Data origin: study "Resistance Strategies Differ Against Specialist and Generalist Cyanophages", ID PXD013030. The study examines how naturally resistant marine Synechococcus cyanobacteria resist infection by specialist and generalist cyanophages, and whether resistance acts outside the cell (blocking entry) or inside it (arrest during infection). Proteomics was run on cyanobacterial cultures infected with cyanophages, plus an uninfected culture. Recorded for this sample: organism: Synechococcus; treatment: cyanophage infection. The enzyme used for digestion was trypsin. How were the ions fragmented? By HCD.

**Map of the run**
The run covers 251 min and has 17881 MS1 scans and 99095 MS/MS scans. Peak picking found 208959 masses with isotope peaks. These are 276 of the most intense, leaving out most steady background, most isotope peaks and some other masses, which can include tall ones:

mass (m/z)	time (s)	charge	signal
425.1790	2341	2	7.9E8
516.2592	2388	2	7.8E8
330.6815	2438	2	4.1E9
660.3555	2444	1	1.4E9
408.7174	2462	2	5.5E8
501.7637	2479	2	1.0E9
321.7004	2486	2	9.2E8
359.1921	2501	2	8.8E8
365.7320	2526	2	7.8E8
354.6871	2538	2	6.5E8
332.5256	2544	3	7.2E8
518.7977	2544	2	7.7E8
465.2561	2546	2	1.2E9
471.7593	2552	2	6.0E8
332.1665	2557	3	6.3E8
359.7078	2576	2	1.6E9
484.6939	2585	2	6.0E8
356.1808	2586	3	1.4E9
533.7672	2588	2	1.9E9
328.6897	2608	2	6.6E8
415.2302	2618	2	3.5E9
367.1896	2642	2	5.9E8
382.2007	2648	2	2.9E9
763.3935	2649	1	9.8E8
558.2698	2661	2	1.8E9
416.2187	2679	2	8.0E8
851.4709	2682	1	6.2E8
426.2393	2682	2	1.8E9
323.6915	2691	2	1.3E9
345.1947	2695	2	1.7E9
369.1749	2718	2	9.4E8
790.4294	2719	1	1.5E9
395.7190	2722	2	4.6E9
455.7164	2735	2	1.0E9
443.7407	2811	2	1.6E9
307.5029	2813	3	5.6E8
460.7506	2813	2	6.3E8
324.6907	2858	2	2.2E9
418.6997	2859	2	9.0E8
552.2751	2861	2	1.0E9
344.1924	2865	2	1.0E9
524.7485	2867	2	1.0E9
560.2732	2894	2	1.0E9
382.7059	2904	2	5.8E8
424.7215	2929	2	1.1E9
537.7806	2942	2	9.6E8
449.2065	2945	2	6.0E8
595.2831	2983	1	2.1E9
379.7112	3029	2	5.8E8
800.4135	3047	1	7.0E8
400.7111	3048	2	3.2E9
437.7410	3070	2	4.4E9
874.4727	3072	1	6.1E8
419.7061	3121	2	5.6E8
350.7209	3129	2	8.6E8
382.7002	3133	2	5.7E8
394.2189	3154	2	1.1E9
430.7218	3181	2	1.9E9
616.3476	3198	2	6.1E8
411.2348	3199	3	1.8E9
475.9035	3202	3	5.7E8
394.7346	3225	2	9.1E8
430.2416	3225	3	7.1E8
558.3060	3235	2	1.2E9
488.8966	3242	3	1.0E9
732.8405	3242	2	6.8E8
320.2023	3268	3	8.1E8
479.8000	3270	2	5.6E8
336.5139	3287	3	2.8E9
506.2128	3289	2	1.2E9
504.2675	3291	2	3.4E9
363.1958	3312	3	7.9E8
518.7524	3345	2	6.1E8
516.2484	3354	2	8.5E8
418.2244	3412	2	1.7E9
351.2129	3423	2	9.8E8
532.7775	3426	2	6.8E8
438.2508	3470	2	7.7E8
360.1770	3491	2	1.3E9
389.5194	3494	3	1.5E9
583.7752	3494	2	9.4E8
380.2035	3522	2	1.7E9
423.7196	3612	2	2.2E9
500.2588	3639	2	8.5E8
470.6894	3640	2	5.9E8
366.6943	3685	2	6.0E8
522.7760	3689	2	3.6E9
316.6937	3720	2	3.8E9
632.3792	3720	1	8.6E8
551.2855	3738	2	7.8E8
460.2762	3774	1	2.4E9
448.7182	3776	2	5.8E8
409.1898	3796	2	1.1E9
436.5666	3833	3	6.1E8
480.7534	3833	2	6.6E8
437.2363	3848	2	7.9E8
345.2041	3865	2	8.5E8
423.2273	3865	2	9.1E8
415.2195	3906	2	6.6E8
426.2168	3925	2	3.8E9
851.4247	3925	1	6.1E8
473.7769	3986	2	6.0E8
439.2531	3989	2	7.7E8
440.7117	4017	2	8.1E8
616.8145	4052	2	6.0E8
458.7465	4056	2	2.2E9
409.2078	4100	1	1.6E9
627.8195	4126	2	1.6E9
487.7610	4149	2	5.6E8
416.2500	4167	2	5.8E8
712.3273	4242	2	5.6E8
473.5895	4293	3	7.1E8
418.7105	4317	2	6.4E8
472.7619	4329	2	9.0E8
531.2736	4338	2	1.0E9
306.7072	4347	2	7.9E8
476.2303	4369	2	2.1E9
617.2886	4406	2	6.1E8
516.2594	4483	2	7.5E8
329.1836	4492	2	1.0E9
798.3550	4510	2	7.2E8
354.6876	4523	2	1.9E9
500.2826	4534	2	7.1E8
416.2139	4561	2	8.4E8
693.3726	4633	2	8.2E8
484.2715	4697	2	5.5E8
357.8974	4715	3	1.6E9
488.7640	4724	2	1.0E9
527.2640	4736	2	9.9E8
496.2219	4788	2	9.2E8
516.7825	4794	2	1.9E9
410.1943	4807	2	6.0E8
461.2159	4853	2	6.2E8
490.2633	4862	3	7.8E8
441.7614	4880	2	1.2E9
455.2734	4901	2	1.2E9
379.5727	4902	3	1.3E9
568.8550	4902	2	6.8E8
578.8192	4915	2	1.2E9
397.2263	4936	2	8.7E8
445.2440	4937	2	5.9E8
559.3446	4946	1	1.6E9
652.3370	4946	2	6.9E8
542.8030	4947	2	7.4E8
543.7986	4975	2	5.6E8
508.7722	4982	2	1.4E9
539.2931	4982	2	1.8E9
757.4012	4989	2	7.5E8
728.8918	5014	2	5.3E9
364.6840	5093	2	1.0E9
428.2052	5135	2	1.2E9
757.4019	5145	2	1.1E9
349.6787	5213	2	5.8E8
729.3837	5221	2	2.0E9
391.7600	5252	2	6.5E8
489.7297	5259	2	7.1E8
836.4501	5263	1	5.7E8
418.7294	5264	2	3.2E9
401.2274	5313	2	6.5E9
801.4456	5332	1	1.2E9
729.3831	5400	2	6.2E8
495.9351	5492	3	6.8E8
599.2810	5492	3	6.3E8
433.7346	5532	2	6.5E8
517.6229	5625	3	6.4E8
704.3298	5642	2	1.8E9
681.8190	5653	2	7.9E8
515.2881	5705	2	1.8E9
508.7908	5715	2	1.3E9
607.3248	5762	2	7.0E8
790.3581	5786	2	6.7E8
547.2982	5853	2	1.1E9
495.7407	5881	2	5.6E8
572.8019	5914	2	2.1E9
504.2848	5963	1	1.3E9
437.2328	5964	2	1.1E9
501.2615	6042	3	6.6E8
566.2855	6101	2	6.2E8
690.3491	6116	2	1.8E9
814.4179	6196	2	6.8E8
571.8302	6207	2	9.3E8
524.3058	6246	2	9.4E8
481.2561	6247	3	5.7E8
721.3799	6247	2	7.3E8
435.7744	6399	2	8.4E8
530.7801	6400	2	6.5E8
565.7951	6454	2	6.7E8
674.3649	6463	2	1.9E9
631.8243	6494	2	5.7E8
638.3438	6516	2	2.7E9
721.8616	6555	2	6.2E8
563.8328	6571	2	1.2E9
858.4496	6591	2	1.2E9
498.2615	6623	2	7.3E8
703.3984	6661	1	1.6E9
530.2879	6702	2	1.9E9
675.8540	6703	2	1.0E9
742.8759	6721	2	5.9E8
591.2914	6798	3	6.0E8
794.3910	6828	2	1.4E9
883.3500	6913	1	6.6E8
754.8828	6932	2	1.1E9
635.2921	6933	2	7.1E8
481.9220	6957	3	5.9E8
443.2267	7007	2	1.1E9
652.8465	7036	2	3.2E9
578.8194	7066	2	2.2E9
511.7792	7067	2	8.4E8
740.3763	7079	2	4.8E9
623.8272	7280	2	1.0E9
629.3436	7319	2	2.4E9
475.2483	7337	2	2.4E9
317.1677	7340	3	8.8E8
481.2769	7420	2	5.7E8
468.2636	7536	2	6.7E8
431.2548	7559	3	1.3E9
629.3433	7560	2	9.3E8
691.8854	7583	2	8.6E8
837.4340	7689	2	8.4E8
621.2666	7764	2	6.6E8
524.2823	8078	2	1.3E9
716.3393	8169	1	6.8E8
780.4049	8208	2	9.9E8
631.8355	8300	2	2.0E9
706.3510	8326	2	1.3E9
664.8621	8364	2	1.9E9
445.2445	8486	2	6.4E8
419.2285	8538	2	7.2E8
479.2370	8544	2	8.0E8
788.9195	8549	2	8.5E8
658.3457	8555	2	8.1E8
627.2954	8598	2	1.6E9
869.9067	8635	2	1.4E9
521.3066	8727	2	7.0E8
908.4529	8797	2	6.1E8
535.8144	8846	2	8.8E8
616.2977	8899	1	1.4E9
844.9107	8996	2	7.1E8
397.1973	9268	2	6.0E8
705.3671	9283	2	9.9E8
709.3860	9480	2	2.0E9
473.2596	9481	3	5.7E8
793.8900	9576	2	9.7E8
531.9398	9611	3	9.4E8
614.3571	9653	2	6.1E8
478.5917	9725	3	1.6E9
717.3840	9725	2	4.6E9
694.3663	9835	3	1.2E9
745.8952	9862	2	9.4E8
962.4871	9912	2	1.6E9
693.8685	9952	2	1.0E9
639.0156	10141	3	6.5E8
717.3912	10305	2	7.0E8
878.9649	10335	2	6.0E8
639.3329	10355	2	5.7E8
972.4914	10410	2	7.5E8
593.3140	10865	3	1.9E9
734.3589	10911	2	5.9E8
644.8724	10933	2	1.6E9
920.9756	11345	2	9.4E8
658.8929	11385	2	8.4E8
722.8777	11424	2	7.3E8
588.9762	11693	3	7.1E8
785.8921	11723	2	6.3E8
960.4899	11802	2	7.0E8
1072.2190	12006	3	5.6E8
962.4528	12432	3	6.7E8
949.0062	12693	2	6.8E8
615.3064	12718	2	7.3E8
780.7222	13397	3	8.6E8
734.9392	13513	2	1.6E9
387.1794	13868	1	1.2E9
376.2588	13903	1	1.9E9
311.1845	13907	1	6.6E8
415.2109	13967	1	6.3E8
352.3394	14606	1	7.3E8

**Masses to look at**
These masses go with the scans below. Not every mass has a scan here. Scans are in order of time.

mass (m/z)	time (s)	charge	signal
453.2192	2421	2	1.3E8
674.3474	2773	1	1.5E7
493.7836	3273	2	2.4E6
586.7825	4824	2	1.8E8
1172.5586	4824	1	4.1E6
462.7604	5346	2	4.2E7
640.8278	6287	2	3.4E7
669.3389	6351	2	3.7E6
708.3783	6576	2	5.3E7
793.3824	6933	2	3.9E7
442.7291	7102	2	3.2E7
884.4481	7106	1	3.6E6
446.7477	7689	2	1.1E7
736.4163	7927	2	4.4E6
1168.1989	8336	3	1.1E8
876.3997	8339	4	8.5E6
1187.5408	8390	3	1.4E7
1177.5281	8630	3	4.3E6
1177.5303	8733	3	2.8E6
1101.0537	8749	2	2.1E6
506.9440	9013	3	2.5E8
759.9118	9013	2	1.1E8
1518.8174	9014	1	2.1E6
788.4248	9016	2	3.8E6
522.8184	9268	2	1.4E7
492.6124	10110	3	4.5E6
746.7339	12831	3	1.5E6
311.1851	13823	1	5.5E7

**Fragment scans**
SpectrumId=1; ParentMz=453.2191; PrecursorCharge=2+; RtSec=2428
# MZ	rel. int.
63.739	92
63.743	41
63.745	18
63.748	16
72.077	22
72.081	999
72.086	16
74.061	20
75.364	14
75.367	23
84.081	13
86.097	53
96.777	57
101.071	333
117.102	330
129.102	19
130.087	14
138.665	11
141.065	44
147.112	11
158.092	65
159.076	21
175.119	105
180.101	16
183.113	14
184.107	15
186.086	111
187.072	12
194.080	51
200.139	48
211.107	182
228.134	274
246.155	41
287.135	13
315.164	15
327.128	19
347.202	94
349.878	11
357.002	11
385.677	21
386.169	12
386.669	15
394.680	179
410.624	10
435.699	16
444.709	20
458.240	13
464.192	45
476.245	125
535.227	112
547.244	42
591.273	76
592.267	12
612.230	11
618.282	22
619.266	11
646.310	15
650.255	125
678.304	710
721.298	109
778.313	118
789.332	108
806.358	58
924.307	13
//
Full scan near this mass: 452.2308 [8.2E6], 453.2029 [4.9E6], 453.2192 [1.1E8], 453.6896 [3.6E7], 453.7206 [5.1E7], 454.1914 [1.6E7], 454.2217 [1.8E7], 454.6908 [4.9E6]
Fragment ions: y1 at 175.119, y2 at 246.155, y3 at 347.202, y4 at 476.245, y5 at 591.273, y6 at 678.304, y7 at 806.358, b2 at 228.134, b3 at 315.164, y1-NH3 at 158.092, y4-H2O at 458.240, y5-H2O++ at 287.135, y7-NH3 at 789.332, y7-H2O++ at 394.680, b2-NH3 at 211.107, a2 at 200.139, precursor-NH3++ at 444.709, immonium V at 72.081, immonium T at 74.061, immonium Q at 101.071
Possible sequences:
* VQSDETAR - firm

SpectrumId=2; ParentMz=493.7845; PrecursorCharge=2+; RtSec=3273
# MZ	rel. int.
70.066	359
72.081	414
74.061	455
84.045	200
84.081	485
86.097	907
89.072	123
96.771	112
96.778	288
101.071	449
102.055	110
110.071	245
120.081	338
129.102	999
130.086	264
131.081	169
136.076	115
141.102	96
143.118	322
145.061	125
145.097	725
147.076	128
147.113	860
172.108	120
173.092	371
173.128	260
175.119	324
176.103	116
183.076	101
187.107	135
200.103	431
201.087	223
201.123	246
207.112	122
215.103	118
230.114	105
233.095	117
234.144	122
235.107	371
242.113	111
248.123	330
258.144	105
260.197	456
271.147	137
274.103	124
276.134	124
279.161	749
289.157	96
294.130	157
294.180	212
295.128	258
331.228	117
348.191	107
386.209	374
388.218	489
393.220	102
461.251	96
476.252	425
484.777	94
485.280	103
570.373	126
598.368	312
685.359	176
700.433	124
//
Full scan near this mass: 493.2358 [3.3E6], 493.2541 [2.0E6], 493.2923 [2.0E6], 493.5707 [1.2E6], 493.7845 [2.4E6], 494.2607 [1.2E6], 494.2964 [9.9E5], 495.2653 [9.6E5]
Fragment ions: y1 at 147.113, y7 at 700.433, y1-H2O at 129.102, y1-NH3 at 130.086, y2-NH3 at 258.144, a1 at 131.081, precursor-H2O++ at 484.777, precursor-NH3++ at 485.280, immonium V at 72.081, immonium T at 74.061, immonium Q-NH3 at 84.045, immonium K-NH3 at 84.081, immonium L/I at 86.097, immonium Q at 101.071
Possible sequences:
* [Carbamidomethyl]-TQAVIAAQK - speculative
* TRRAQAQR - speculative

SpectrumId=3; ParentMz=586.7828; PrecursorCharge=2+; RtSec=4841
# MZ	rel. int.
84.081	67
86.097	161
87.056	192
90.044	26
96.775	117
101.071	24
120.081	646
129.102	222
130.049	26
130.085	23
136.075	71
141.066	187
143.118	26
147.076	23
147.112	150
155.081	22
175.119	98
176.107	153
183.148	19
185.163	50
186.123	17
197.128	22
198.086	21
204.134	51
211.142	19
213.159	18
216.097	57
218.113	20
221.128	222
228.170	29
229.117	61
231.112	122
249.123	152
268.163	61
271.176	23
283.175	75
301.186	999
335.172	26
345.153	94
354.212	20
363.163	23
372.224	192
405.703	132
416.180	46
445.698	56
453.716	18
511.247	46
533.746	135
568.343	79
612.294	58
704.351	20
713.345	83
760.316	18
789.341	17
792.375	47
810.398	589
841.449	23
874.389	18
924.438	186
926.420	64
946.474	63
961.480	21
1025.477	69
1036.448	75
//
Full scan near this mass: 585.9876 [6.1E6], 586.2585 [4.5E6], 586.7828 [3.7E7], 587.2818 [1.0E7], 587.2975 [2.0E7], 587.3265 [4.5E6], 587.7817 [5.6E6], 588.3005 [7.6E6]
Fragment ions: y1 at 147.112, y4 at 511.247, y5 at 612.294, y6 at 713.345, y7 at 810.398, y7++ at 405.703, y8 at 924.438, y9 at 1025.477, b2 at 249.123, b3 at 363.163, y1-H2O at 129.102, y1-NH3 at 130.085, y7-H2O at 792.375, y8-H2O++ at 453.716, b2-H2O at 231.112, b3-H2O at 345.153, a2 at 221.128, a3 at 335.172, int. TN-H2O at 198.086, int. TN at 216.097, immonium K-NH3 at 84.081, immonium N at 87.056, immonium F at 120.081, immonium Y at 136.075
Possible sequences:
* FTNPTTNSYK - firm

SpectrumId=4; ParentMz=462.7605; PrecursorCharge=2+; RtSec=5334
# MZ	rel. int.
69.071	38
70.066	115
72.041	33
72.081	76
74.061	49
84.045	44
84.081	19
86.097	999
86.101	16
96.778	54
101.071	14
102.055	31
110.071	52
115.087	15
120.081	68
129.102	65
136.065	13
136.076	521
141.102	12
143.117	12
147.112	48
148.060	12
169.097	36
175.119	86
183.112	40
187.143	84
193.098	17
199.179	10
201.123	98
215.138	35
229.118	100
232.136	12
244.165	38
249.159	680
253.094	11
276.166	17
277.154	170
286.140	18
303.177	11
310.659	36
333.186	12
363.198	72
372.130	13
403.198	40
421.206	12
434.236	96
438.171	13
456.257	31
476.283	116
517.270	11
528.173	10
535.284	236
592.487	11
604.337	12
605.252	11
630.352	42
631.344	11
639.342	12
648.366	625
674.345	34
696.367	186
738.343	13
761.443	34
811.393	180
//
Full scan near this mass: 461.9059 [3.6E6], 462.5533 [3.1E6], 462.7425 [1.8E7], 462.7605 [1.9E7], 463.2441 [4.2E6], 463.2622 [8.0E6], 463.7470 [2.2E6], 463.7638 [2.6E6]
Fragment ions: y1 at 175.119, y3 at 333.186, y4 at 434.236, y5 at 535.284, y6 at 648.366, y7 at 761.443, b2 at 277.154, y5-H2O at 517.270, y6-H2O at 630.352, y6-NH3 at 631.344, a2 at 249.159, int. LT-CO at 187.143, int. LT at 215.138, immonium T at 74.061, immonium L/I at 86.097, immonium Y at 136.076
Possible sequences:
* YILTTTGR - firm

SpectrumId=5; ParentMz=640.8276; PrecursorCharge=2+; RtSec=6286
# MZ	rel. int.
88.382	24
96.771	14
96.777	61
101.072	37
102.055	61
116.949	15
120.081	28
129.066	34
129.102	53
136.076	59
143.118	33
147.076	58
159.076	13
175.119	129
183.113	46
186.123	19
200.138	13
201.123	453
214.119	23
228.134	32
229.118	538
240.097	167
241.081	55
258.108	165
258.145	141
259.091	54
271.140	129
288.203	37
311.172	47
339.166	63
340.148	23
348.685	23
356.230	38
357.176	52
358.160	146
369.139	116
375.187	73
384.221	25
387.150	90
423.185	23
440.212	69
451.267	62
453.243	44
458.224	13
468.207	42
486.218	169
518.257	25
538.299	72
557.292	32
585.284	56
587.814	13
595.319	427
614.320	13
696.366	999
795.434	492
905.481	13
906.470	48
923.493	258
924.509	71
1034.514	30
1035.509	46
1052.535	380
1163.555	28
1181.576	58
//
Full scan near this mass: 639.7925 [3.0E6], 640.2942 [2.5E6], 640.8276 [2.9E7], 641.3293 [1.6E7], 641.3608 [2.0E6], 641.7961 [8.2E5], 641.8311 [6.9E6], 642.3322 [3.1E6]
Fragment ions: y1 at 175.119, y2 at 288.203, y3 at 451.267, y4 at 538.299, y5 at 595.319, y6 at 696.366, y6++ at 348.685, y7 at 795.434, y8 at 923.493, y9 at 1052.535, y10 at 1181.576, b2 at 229.118, b3 at 358.160, b4 at 486.218, b5 at 585.284, y8-H2O at 905.481, y8-NH3 at 906.470, y8-H2O++ at 453.243, y9-NH3 at 1035.509, y9-NH3++ at 518.257, b3-H2O at 340.148, b4-H2O at 468.207, a2 at 201.123, a4 at 458.224, a5 at 557.292, int. TG at 159.076, int. QV-CO at 200.138, int. QV at 228.134, int. EQ-H2O at 240.097, int. EE-H2O at 241.081, int. EQ at 258.108, int. VTG at 258.145, int. EE at 259.091, int. EQV-H2O at 339.166, int. EQV at 357.176, int. EEQ-H2O at 369.139, int. EEQ at 387.150, immonium Q at 101.072, immonium E at 102.055, immonium Y at 136.076
Possible sequences:
* VEEQVTGSYLR - firm

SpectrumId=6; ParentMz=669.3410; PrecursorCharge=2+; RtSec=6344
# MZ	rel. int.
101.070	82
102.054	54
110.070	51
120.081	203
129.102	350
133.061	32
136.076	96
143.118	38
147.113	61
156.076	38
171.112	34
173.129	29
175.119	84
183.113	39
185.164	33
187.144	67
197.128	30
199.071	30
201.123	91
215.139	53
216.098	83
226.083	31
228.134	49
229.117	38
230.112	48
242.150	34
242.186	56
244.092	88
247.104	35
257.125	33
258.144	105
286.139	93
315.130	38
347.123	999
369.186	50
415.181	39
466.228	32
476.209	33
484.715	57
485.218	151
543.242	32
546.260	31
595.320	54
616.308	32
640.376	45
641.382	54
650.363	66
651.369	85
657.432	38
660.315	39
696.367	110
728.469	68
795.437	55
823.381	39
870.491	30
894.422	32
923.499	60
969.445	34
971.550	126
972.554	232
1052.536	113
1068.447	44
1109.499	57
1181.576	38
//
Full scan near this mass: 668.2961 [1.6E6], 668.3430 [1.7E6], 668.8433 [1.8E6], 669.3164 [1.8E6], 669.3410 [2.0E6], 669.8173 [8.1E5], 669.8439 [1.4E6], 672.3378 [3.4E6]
Against scan 5, the neutral mass is about 57.03 Da heavier. Shared peaks include scan 5's y1, y5, y6, y7, y8, y9 and y10. Shifted by that mass: scan 5's b2 to 286.139, b3 to 415.181, b4 to 543.242.
Fragment ions: y1 at 175.119, y5 at 595.320, y6 at 696.367, y7 at 795.437, y8 at 923.499, y9 at 1052.536, y10 at 1181.576, b2 at 286.139, b3 at 415.181, b4 at 543.242, a1 at 129.102, a2 at 258.144, immonium Q at 101.070, immonium E at 102.054, immonium Y at 136.076
Possible sequences:
* [Carbamidomethyl]-VEEQVTGSYLR - good

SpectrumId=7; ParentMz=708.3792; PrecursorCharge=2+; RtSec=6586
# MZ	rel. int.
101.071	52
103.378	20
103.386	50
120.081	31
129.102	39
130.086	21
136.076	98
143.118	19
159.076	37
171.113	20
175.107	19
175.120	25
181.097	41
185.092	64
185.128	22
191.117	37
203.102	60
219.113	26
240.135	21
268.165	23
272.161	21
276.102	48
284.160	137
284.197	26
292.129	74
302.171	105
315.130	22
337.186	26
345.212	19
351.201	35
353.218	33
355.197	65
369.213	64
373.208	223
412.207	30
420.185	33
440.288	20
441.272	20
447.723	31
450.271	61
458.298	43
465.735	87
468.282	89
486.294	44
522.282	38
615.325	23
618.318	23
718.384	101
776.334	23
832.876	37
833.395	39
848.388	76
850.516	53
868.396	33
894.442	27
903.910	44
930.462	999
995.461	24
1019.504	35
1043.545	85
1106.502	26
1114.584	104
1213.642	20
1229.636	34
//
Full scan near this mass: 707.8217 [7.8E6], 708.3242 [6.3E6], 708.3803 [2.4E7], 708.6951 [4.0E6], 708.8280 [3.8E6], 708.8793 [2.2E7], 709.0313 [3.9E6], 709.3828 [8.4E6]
Fragment ions: y1 at 175.120, y7 at 718.384, y9 at 930.462, y9++ at 465.735, y10 at 1043.545, y10++ at 522.282, y11 at 1114.584, y12 at 1213.642, b2 at 203.102, b3 at 302.171, b4 at 373.208, b5 at 486.294, b2-H2O at 185.092, b3-H2O at 284.160, b4-H2O at 355.197, b5-H2O at 468.282, a2 at 175.107, a4 at 345.212, a5 at 458.298, int. VA-CO at 143.118, int. GT at 159.076, int. VA at 171.113, int. AL at 185.128, int. TVA at 272.161, int. VAL at 284.197, immonium Q at 101.071
Possible sequences:
* TTVALPN[Deamidated]GTGQTVR - firm

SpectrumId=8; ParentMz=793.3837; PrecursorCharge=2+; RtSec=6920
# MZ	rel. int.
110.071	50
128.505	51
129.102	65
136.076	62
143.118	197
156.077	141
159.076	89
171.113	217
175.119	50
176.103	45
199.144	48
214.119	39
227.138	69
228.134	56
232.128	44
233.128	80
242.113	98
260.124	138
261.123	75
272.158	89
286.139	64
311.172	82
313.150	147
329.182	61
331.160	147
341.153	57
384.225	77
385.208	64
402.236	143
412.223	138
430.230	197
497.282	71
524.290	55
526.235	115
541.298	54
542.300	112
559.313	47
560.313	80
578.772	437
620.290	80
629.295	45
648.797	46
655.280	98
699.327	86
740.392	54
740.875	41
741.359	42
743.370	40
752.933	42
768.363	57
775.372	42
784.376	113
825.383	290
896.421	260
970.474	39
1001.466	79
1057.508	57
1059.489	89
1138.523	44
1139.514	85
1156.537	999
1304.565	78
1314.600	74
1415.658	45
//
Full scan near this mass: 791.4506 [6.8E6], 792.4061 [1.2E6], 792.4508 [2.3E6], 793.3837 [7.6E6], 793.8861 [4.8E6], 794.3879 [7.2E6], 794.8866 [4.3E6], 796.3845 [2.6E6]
Fragment ions: y1 at 156.077, y3 at 341.153, y5 at 526.235, y6 at 655.280, y7 at 768.363, y8 at 825.383, y9 at 896.421, y10 at 1059.489, y11 at 1156.537, y11++ at 578.772, y12++ at 629.295, y13 at 1314.600, y14 at 1415.658, b2 at 171.113, b3 at 272.158, b4 at 329.182, b5 at 430.230, y11-H2O at 1138.523, y11-NH3 at 1139.514, y12-H2O++ at 620.290, y13-H2O++ at 648.797, y14-H2O++ at 699.327, b4-H2O at 311.172, b5-H2O at 412.223, b8-H2O at 743.370, a2 at 143.118, a5 at 402.236, precursor-H2O++ at 784.376, int. TG at 159.076, int. PY-CO at 233.128, int. TGT-H2O at 242.113, int. TGT at 260.124, int. PY at 261.123, immonium H at 110.071, immonium Y at 136.076
Possible sequences:
* AVTGTPYAGLENAGQH - firm

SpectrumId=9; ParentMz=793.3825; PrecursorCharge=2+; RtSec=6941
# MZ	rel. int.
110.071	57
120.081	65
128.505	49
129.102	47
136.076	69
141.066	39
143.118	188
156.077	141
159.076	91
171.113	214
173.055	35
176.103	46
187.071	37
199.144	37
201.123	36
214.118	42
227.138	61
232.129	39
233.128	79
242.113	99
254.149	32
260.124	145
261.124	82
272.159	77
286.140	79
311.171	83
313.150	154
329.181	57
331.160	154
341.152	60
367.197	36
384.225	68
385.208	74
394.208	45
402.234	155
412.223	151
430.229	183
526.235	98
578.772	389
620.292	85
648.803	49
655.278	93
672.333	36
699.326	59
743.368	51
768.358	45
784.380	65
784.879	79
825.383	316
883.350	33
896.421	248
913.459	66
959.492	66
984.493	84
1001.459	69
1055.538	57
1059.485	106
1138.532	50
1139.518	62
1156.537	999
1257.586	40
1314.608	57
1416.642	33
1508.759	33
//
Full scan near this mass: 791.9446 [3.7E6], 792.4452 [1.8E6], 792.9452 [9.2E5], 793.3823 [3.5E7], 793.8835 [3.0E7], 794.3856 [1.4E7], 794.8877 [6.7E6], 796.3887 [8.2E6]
Same precursor as scan 8 and at about the same time. Shared peaks include that scan's y6, y7, y8, y9, y10, y11, y11++ and y13.
Fragment ions: y1 at 156.077, y3 at 341.152, y5 at 526.235, y6 at 655.278, y7 at 768.358, y8 at 825.383, y9 at 896.421, y10 at 1059.485, y11 at 1156.537, y11++ at 578.772, y12 at 1257.586, y13 at 1314.608, b2 at 171.113, b3 at 272.159, b4 at 329.181, b5 at 430.229, y11-H2O at 1138.532, y11-NH3 at 1139.518, y12-H2O++ at 620.292, y13-H2O++ at 648.803, y14-H2O++ at 699.326, b3-H2O at 254.149, b4-H2O at 311.171, b7-H2O at 672.333, b8-H2O at 743.368, a2 at 143.118, a5 at 402.234, precursor-H2O++ at 784.380, int. TG-H2O at 141.066, int. TG at 159.076, int. VT at 201.123, int. PY-CO at 233.128, int. TGT-H2O at 242.113, int. TGT at 260.124, int. PY at 261.124, immonium H at 110.071, immonium Y at 136.076, precursor-H2O++ M+1 at 784.879
Possible sequences:
* AVTGTPYAGLENAGQH - firm

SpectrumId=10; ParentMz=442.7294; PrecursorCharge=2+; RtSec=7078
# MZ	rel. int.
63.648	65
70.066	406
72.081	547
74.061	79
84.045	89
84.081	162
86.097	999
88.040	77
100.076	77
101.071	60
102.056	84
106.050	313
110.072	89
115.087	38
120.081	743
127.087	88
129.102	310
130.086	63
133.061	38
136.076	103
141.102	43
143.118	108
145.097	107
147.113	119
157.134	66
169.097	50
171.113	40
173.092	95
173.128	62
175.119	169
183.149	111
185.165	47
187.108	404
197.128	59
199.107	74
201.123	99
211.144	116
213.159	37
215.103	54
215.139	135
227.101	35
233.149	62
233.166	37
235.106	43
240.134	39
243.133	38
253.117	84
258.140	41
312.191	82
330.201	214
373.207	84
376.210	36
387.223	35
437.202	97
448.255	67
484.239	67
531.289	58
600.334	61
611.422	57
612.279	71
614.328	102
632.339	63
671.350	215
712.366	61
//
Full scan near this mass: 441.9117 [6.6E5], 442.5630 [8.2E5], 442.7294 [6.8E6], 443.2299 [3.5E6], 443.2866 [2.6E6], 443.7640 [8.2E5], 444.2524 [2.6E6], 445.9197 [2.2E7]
Fragment ions: y1 at 106.050, y2 at 253.117, y4 at 437.202, y6 at 712.366, b2 at 173.092, b4 at 448.255, b6 at 632.339, y1-H2O at 88.040, y2-H2O at 235.106, b6-H2O at 614.328, a2 at 145.097, immonium P at 70.066, immonium T at 74.061, immonium K-NH3 at 84.081, immonium F at 120.081
Possible sequences:
* ATKFPSFS - good

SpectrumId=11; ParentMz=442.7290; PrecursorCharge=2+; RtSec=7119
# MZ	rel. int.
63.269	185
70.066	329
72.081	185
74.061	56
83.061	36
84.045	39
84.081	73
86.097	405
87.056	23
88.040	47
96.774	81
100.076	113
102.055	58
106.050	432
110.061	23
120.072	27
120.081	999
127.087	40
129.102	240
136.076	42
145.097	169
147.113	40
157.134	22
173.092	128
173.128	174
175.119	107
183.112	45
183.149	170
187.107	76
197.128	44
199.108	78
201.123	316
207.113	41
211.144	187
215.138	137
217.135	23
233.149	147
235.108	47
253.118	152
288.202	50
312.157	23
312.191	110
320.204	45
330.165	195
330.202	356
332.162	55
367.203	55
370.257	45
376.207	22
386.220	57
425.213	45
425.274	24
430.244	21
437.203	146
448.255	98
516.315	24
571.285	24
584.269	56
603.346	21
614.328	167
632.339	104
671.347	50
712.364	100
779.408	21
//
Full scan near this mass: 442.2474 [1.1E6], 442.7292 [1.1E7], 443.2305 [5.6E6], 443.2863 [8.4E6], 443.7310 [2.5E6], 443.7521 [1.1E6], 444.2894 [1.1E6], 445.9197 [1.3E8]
The same precursor as scan 10. Shared peaks include that scan's b2, b4, b6, y1, y2, y4 and y6.
Fragment ions: y1 at 106.050, y2 at 253.118, y4 at 437.203, y5 at 584.269, y6 at 712.364, b2 at 173.092, b4 at 448.255, b6 at 632.339, b7 at 779.408, y1-H2O at 88.040, y2-H2O at 235.108, b4-H2O at 430.244, b6-H2O at 614.328, a2 at 145.097, int. FPS at 332.162, immonium P at 70.066, immonium T at 74.061, immonium K-NH3 at 84.081, immonium F at 120.081
Possible sequences:
* ATKFPSFS - firm

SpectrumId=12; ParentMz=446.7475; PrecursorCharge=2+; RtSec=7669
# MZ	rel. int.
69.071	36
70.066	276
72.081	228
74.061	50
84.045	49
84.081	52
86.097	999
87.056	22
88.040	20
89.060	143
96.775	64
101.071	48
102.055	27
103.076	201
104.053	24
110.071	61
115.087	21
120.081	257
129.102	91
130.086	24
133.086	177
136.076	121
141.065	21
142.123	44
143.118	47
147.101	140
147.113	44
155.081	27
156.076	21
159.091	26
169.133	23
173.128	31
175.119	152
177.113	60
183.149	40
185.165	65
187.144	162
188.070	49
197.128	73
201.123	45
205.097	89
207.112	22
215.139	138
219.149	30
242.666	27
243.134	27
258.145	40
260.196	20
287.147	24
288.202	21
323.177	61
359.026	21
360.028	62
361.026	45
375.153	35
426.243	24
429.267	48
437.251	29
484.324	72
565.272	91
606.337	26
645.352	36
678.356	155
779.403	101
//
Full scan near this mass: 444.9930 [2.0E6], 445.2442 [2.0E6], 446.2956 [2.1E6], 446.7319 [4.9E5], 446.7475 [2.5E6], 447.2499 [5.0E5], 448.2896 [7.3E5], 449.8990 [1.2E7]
Fragment ions: y1 at 175.119, y4 at 565.272, y5 at 678.356, y6 at 779.403, b2 at 215.139, b2-H2O at 197.128, a2 at 187.144, immonium T at 74.061, immonium E-H2O at 84.045, immonium L/I at 86.097, immonium N at 87.056, immonium E at 102.055, immonium F at 120.081
Possible sequences:
* ITLNFER - good

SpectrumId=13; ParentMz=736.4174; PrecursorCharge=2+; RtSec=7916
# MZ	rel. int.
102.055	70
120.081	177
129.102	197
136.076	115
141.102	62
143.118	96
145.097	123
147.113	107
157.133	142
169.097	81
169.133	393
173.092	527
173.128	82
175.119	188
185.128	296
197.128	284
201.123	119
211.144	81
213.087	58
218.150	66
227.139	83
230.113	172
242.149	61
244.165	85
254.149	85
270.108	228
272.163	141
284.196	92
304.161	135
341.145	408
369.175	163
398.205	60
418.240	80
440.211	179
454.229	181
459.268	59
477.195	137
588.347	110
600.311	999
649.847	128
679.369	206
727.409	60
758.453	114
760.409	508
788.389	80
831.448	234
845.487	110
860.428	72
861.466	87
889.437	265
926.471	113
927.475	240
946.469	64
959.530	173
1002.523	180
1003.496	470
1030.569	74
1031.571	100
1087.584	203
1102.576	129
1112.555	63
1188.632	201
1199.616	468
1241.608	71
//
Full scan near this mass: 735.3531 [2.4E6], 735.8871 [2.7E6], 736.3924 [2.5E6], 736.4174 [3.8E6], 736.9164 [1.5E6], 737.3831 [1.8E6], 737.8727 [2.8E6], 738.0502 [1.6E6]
Fragment ions: y1 at 175.119, y4 at 418.240, y6 at 588.347, y8 at 758.453, y9 at 845.487, y10 at 959.530, y11 at 1030.569, y12 at 1087.584, y13 at 1188.632, b2 at 185.128, b3 at 284.196, a2 at 157.133, precursor-H2O++ at 727.409
Possible sequences:
* ALVTGANSGLGLATAR - firm

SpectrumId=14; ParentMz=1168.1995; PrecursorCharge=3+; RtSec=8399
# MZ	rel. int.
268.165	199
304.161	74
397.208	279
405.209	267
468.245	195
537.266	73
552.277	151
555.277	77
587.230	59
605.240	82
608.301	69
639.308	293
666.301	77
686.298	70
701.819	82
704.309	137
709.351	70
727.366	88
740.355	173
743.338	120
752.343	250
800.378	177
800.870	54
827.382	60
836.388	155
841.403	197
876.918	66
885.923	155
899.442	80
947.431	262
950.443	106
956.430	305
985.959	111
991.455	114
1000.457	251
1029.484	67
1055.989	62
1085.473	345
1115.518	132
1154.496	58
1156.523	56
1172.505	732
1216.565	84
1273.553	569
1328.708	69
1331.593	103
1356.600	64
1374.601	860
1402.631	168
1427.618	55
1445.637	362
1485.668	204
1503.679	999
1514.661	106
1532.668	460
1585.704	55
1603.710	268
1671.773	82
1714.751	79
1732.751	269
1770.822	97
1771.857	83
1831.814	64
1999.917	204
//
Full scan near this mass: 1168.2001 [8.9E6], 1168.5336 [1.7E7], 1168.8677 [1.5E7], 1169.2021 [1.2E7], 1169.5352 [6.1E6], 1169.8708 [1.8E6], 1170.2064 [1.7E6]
Fragment ions: y2 at 304.161, y3 at 405.209, y4 at 552.277, y5 at 639.308, y6 at 740.355, y7 at 841.403, y8 at 956.430, y9 at 1085.473, y10 at 1172.505, y11 at 1273.553, y12 at 1374.601, y13 at 1445.637, y14 at 1532.668, y15 at 1603.710, y16 at 1732.751, y17 at 1831.814, y19 at 1999.917, y19++ at 1000.457, b6 at 605.240, b7 at 704.309, b9 at 947.431, b11 at 1115.518, b12 at 1216.565, b13 at 1331.593, b13++ at 666.301, b14 at 1402.631, b14++ at 701.819, b15 at 1503.679, b15++ at 752.343, b16++ at 800.870, b17 at 1671.773, b17++ at 836.388, b18 at 1770.822, b18++ at 885.923, b19++ at 950.443, b20++ at 985.959, b21++ at 1029.484, y10-H2O at 1154.496, y12-H2O at 1356.600, y13-H2O at 1427.618, y14-H2O at 1514.661, y15-H2O at 1585.704, y16-H2O at 1714.751, y19-H2O++ at 991.455, b6-H2O at 587.230, b7-H2O at 686.298, b15-H2O at 1485.668, b15-H2O++ at 743.338, b17-H2O++ at 827.382, b18-H2O++ at 876.918, b22-H2O++ at 1055.989, int. PAV at 268.165, int. PAVE at 397.208, int. PAVEA at 468.245, int. PAVEAS at 555.277
Possible sequences:
* SDATTEVKDPATDATPAVEASATTSEDTTSFTER - firm

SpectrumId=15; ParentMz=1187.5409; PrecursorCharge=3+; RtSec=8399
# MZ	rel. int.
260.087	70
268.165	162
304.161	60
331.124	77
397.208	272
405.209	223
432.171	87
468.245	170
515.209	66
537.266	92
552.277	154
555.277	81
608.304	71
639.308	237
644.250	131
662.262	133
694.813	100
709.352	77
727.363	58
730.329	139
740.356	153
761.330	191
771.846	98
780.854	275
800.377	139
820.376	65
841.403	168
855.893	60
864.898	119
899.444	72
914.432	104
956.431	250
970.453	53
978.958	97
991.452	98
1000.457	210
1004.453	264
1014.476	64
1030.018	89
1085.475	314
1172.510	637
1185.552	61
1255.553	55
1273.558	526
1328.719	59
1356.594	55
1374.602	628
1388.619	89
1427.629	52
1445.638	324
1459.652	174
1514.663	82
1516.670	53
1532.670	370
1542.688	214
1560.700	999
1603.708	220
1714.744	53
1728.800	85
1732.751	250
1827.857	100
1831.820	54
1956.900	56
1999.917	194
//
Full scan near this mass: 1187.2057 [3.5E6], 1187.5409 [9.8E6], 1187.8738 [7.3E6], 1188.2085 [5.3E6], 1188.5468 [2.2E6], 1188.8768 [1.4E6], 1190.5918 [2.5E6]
Fragment ions: y2 at 304.161, y3 at 405.209, y4 at 552.277, y5 at 639.308, y6 at 740.356, y7 at 841.403, y8 at 956.431, y9 at 1085.475, y10 at 1172.510, y11 at 1273.558, y12 at 1374.602, y13 at 1445.638, y14 at 1532.670, y15 at 1603.708, y16 at 1732.751, y17 at 1831.820, y19 at 1999.917, y19++ at 1000.457, y11-H2O at 1255.553, y12-H2O at 1356.594, y13-H2O at 1427.629, y14-H2O at 1514.663, y16-H2O at 1714.744, y19-H2O++ at 991.452, int. PAV at 268.165, int. PAVE at 397.208, int. PAVEA at 468.245, int. PAVEAS at 555.277
Possible sequences:
* SDATTEVK[Carboxymethyl]DPATDATPAVEASATTSEDTTSFTER - speculative

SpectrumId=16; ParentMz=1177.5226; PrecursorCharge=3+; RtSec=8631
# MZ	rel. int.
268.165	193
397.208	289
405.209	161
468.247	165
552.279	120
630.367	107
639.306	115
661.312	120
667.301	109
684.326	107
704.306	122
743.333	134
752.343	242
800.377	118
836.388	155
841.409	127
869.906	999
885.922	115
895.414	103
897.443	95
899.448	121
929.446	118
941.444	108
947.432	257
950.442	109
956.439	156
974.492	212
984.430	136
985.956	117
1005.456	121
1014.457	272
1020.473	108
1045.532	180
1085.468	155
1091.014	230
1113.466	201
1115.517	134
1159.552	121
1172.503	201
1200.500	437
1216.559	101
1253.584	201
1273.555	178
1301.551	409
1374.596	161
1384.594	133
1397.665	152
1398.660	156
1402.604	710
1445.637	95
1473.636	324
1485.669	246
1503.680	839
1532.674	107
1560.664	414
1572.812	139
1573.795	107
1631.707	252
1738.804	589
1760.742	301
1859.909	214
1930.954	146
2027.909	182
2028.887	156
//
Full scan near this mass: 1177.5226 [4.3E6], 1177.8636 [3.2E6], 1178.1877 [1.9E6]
Fragment ions: y3 at 405.209, y4 at 552.279, y5 at 639.306, y7 at 841.409, y8 at 956.439, y9 at 1085.468, y10 at 1200.500, y11 at 1301.551, y12 at 1402.604, y13 at 1473.636, y14 at 1560.664, y15 at 1631.707, y16 at 1760.742, y19 at 2027.909, y19++ at 1014.457, b7 at 704.306, b9 at 947.432, b11 at 1115.517, b12 at 1216.559, b15 at 1503.680, b15++ at 752.343, b17++ at 836.388, b18++ at 885.922, b19++ at 950.442, b20++ at 985.956, y12-H2O at 1384.594, y19-H2O++ at 1005.456, b15-H2O at 1485.669, b15-H2O++ at 743.333, b19-H2O++ at 941.444, b21-H2O++ at 1020.473, int. PAV at 268.165, int. PAVE at 397.208, int. PAVEA at 468.247
Possible sequences:
* SDATTEVKDPATDATPAVEASATTS[Formyl]EDTTSFTER - tentative
* SDATTEVKDPATDATPAVEAS[Formyl]ATTSEDTTSFTER - speculative
* SDATTEVKDPATDATPAVEASATT[Formyl]SEDTTSFTER - speculative
* SDATTEVKDPATDATPAVEASAT[Formyl]TSEDTTSFTER - speculative

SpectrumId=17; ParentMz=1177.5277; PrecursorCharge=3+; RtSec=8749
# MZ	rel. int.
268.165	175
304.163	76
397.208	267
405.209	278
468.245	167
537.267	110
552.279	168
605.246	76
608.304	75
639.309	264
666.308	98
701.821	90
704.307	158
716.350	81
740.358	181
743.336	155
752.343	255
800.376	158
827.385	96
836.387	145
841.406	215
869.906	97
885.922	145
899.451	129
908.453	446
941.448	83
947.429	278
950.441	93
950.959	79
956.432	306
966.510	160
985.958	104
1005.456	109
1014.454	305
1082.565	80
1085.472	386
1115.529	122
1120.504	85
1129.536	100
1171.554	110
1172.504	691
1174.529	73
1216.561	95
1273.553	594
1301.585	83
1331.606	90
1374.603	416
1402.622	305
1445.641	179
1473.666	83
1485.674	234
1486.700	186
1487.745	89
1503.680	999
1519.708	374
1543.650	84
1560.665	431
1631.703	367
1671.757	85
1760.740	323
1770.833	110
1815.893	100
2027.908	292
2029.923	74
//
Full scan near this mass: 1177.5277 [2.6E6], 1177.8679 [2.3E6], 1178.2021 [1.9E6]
Against scan 14, this peptide measures about 27.98 Da heavier. The peaks in common include scan 14's y6, y7, y8, y9, y10, y11, y12 and y13. Shifted by that mass, divided by the ion's charge: scan 14's y14 to 1560.665, y15 to 1631.703, y16 to 1760.740, y19 to 2027.908, y19++ to 1014.454.
Fragment ions: y2 at 304.163, y3 at 405.209, y4 at 552.279, y5 at 639.309, y6 at 740.358, y7 at 841.406, y8 at 956.432, y9 at 1085.472, y10 at 1172.504, y11 at 1273.553, y12 at 1374.603, y13 at 1445.641, y14 at 1560.665, y15 at 1631.703, y16 at 1760.740, y19 at 2027.908, y19++ at 1014.454, b6 at 605.246, b7 at 704.307, b9 at 947.429, b11 at 1115.529, b12 at 1216.561, b13 at 1331.606, b13++ at 666.308, b14 at 1402.622, b14++ at 701.821, b15 at 1503.680, b15++ at 752.343, b17 at 1671.757, b17++ at 836.387, b18 at 1770.833, b18++ at 885.922, b19++ at 950.441, b20++ at 985.958, y14-NH3 at 1543.650, y19-H2O++ at 1005.456, b15-H2O at 1485.674, b15-H2O++ at 743.336, b17-H2O++ at 827.385, b19-H2O++ at 941.448, b23-H2O++ at 1120.504, int. PAV at 268.165, int. PAVE at 397.208, int. PAVEA at 468.245
Possible sequences:
* SDATTEVKDPATDATPAVEAS[Formyl]ATTSEDTTSFTER - good

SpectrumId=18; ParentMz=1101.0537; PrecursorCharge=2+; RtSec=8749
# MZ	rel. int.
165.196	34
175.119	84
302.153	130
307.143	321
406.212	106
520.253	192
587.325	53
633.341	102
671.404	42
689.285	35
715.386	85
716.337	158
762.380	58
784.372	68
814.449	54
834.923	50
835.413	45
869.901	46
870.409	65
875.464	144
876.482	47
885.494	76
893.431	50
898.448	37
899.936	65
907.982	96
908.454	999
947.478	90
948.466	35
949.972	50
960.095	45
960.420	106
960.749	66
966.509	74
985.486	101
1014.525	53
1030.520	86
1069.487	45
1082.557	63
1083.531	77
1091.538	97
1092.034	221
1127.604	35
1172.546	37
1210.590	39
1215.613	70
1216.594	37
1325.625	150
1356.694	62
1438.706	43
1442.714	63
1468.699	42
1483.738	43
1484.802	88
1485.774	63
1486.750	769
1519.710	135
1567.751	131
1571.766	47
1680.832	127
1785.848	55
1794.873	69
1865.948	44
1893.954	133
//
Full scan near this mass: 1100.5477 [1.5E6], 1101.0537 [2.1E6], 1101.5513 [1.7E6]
Fragment ions: y2 at 307.143, y3 at 406.212, y4 at 520.253, y5 at 633.341, y6 at 762.380, y7 at 875.464, y10 at 1215.613, y15 at 1785.848, y15++ at 893.431, y16++ at 949.972, b3 at 302.153, b9 at 985.486, b11 at 1210.590, b12 at 1325.625, b13 at 1438.706, b14 at 1567.751, b14++ at 784.372, b15 at 1680.832, b16 at 1794.873, b17 at 1893.954, b17++ at 947.478, a17 at 1865.948, precursor-H2O++ at 1091.538, precursor-NH3++ at 1092.034
Possible sequences:
* GMIIGENNRPQDLEINVC[Carbamidomethyl]K with an M+1 precursor - firm

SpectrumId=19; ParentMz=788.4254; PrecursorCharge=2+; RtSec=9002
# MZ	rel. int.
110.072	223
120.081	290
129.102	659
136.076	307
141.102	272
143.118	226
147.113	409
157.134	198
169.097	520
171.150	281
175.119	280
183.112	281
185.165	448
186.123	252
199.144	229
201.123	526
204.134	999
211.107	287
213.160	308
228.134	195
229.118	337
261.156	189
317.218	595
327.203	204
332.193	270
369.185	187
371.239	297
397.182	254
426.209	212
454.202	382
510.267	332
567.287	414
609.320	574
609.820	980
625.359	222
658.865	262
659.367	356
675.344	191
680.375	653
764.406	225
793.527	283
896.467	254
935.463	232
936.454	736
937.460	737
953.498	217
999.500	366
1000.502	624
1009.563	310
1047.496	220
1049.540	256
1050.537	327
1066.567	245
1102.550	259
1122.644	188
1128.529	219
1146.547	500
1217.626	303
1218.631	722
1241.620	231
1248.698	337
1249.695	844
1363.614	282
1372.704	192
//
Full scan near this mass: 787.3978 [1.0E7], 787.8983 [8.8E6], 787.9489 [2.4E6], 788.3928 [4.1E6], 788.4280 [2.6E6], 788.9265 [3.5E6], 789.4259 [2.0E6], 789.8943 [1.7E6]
Fragment ions: y1 at 147.113, y2 at 204.134, y3 at 317.218, y8 at 896.467, y9 at 1009.563, y10 at 1122.644, y11++ at 658.865, b4 at 454.202, b5 at 567.287, b6 at 680.375, b10 at 1146.547, b12 at 1372.704, y1-H2O at 129.102, y2-H2O at 186.123, b10-H2O at 1128.529, b11-H2O at 1241.620, a4 at 426.209, immonium H at 110.072, immonium Y at 136.076, y11++ M+1 at 659.367
Possible sequences:
* TSAH[Carbamidomethyl]LLTYDSILGK - fair

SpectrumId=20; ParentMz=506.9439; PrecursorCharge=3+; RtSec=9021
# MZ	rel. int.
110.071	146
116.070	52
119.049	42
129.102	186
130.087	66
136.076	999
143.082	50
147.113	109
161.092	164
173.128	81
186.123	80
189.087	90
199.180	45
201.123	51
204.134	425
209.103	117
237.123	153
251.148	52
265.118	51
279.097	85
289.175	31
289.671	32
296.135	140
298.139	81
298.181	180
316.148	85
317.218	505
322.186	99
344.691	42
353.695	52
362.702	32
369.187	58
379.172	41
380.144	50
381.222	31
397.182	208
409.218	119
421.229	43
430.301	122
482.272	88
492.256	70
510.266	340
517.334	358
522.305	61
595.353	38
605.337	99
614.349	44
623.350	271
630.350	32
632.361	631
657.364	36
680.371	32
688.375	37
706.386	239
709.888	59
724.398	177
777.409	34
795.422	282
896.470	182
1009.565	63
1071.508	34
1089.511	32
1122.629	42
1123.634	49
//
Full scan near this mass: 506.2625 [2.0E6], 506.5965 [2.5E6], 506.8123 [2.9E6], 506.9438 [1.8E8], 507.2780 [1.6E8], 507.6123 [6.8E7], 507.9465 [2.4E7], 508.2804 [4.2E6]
Fragment ions: y1 at 147.113, y2 at 204.134, y3 at 317.218, y4 at 430.301, y5 at 517.334, y6 at 632.361, y7 at 795.422, y8 at 896.470, y10 at 1122.629, y11++ at 630.350, b2 at 189.087, b4 at 397.182, b5 at 510.266, b6 at 623.350, b7 at 724.398, b7++ at 362.702, b10 at 1089.511, y1-H2O at 129.102, y1-NH3 at 130.087, y2-H2O at 186.123, y6-H2O at 614.349, y7-H2O at 777.409, y12-NH3++ at 657.364, b4-H2O at 379.172, b5-H2O at 492.256, b6-H2O at 605.337, b7-H2O at 706.386, b7-H2O++ at 353.695, b10-H2O at 1071.508, a2 at 161.092, a4 at 369.187, a5 at 482.272, a6 at 595.353, int. SI-CO at 173.128, int. SI at 201.123, int. AH at 209.103, int. TY-CO at 237.123, int. HL at 251.148, int. TY at 265.118, int. YD at 279.097, int. SAH at 296.135, int. DSI-H2O at 298.139, int. DSI at 316.148, int. AHL at 322.186, int. TYD at 380.144, int. SAHL at 409.218, immonium H at 110.071, immonium Y at 136.076, y10 M+1 at 1123.634
Possible sequences:
* TSAHLLTYDSILGK - firm

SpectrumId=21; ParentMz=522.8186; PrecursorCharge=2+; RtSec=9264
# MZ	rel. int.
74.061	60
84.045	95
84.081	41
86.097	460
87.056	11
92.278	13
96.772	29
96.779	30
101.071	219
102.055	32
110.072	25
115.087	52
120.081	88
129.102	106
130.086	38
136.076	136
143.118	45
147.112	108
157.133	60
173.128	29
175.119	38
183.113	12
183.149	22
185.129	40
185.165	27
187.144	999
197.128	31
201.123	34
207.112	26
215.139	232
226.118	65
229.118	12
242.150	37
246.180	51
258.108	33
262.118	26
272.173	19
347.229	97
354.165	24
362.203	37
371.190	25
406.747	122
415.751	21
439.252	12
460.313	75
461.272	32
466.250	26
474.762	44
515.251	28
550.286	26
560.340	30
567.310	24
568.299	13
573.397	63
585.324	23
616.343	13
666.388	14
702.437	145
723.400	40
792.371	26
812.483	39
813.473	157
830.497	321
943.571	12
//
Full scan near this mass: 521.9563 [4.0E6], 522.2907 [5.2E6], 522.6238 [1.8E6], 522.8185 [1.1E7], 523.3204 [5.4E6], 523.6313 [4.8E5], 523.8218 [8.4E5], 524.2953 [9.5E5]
Fragment ions: y1 at 147.112, y2 at 246.180, y3 at 347.229, y4 at 460.313, y5 at 573.397, y6 at 702.437, y7 at 830.497, y7++ at 415.751, y8 at 943.571, b2 at 215.139, b5 at 585.324, y1-H2O at 129.102, y1-NH3 at 130.086, y7-H2O at 812.483, y7-NH3 at 813.473, y7-H2O++ at 406.747, b2-H2O at 197.128, b5-H2O at 567.310, b5-NH3 at 568.299, a1 at 74.061, a2 at 187.144, int. TV-CO at 173.128, int. TV-H2O at 183.113, int. TV at 201.123, int. LQ at 242.150, int. QE at 258.108, int. LQE at 371.190, immonium E-H2O at 84.045, immonium K-NH3 at 84.081, immonium L/I at 86.097, immonium Q at 101.071, immonium E at 102.055
Possible sequences:
* TLQELLTVK - firm

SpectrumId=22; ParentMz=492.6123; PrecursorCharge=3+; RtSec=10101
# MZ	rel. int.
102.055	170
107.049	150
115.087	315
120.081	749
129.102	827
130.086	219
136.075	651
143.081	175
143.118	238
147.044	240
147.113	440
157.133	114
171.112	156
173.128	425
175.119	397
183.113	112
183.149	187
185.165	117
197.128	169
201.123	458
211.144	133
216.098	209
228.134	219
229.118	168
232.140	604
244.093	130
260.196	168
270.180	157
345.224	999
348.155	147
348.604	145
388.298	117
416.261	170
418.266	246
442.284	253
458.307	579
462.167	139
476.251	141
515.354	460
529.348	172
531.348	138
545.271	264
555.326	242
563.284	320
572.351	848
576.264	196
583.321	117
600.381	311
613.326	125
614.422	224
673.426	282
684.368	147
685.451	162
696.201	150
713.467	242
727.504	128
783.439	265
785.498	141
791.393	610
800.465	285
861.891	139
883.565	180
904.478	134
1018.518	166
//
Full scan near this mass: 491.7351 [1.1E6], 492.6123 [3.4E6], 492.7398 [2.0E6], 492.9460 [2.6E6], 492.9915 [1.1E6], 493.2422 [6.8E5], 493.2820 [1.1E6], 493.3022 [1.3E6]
Fragment ions: y1 at 175.119, y2 at 232.140, y3 at 345.224, y4 at 458.307, y5 at 572.351, y7 at 800.465, b4 at 476.251, b5 at 563.284, b7 at 791.393, b8 at 904.478, b9 at 1018.518, y5-NH3 at 555.326, y7-NH3 at 783.439, b5-H2O at 545.271, int. SPY at 348.155, int. PYSID at 576.264, immonium Y at 136.075
Possible sequences:
* KSPYSIDLNLLGR - firm

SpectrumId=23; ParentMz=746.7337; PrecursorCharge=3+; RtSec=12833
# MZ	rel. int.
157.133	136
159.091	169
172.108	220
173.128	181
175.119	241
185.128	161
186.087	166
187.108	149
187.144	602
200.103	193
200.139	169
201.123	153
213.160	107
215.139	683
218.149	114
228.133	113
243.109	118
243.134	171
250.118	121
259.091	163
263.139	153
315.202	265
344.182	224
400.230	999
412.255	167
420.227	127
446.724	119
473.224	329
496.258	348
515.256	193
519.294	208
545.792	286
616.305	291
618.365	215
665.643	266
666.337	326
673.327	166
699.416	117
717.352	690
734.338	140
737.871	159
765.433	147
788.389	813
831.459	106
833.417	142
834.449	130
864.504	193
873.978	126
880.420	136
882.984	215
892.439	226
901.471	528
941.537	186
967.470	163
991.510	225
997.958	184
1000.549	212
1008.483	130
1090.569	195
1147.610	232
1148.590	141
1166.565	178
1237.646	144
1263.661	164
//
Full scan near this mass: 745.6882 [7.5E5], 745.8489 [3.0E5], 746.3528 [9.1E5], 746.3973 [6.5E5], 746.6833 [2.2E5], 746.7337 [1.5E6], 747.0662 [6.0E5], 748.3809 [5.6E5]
Fragment ions: y1 at 175.119, y3 at 400.230, y4 at 515.256, y5 at 616.305, y6 at 717.352, y7 at 788.389, y8 at 901.471, y9 at 1000.549, y10 at 1147.610, y16++ at 882.984, b2 at 215.139, b3 at 344.182, b4 at 473.224, b8 at 892.439, b9 at 991.510, b10 at 1090.569, b11 at 1237.646, y16-H2O++ at 873.978, a2 at 187.144, int. LA-CO at 157.133, int. LA at 185.128, int. QV-CO at 200.139, int. VL at 213.160, int. QV at 228.133, int. LE at 243.134, int. EE at 259.091, int. PPPQ at 420.227, int. PPPQV at 519.294, int. PPPQVV at 618.365
Possible sequences:
* TLEEPPPQVVFVLATTDPQR with an M+1 precursor - firm

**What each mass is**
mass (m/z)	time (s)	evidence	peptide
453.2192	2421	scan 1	VQSDETAR
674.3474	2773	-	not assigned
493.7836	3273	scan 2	[Carbamidomethyl]-TQAVIAAQK (only a guess)
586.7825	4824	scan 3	FTNPTTNSYK
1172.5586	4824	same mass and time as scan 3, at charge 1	FTNPTTNSYK
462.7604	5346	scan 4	YILTTTGR
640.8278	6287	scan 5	VEEQVTGSYLR
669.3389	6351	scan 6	[Carbamidomethyl]-VEEQVTGSYLR
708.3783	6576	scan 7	TTVALPN[Deamidated]GTGQTVR
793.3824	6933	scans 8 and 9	AVTGTPYAGLENAGQH
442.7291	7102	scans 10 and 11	ATKFPSFS
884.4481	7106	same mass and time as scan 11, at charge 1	ATKFPSFS
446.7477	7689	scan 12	ITLNFER
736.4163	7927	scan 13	ALVTGANSGLGLATAR
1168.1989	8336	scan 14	SDATTEVKDPATDATPAVEASATTSEDTTSFTER
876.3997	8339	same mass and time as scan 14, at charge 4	SDATTEVKDPATDATPAVEASATTSEDTTSFTER
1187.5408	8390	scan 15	SDATTEVK[Carboxymethyl]DPATDATPAVEASATTSEDTTSFTER (only a guess)
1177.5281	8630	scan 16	SDATTEVKDPATDATPAVEASATTS[Formyl]EDTTSFTER (only a guess)
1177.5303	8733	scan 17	SDATTEVKDPATDATPAVEAS[Formyl]ATTSEDTTSFTER
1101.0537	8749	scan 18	GMIIGENNRPQDLEINVC[Carbamidomethyl]K with an M+1 precursor
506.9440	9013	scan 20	TSAHLLTYDSILGK
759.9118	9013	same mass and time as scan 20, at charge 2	TSAHLLTYDSILGK
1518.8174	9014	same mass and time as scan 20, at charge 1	TSAHLLTYDSILGK
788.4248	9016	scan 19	TSAH[Carbamidomethyl]LLTYDSILGK (uncertain)
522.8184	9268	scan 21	TLQELLTVK
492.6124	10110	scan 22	KSPYSIDLNLLGR
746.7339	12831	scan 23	TLEEPPPQVVFVLATTDPQR with an M+1 precursor
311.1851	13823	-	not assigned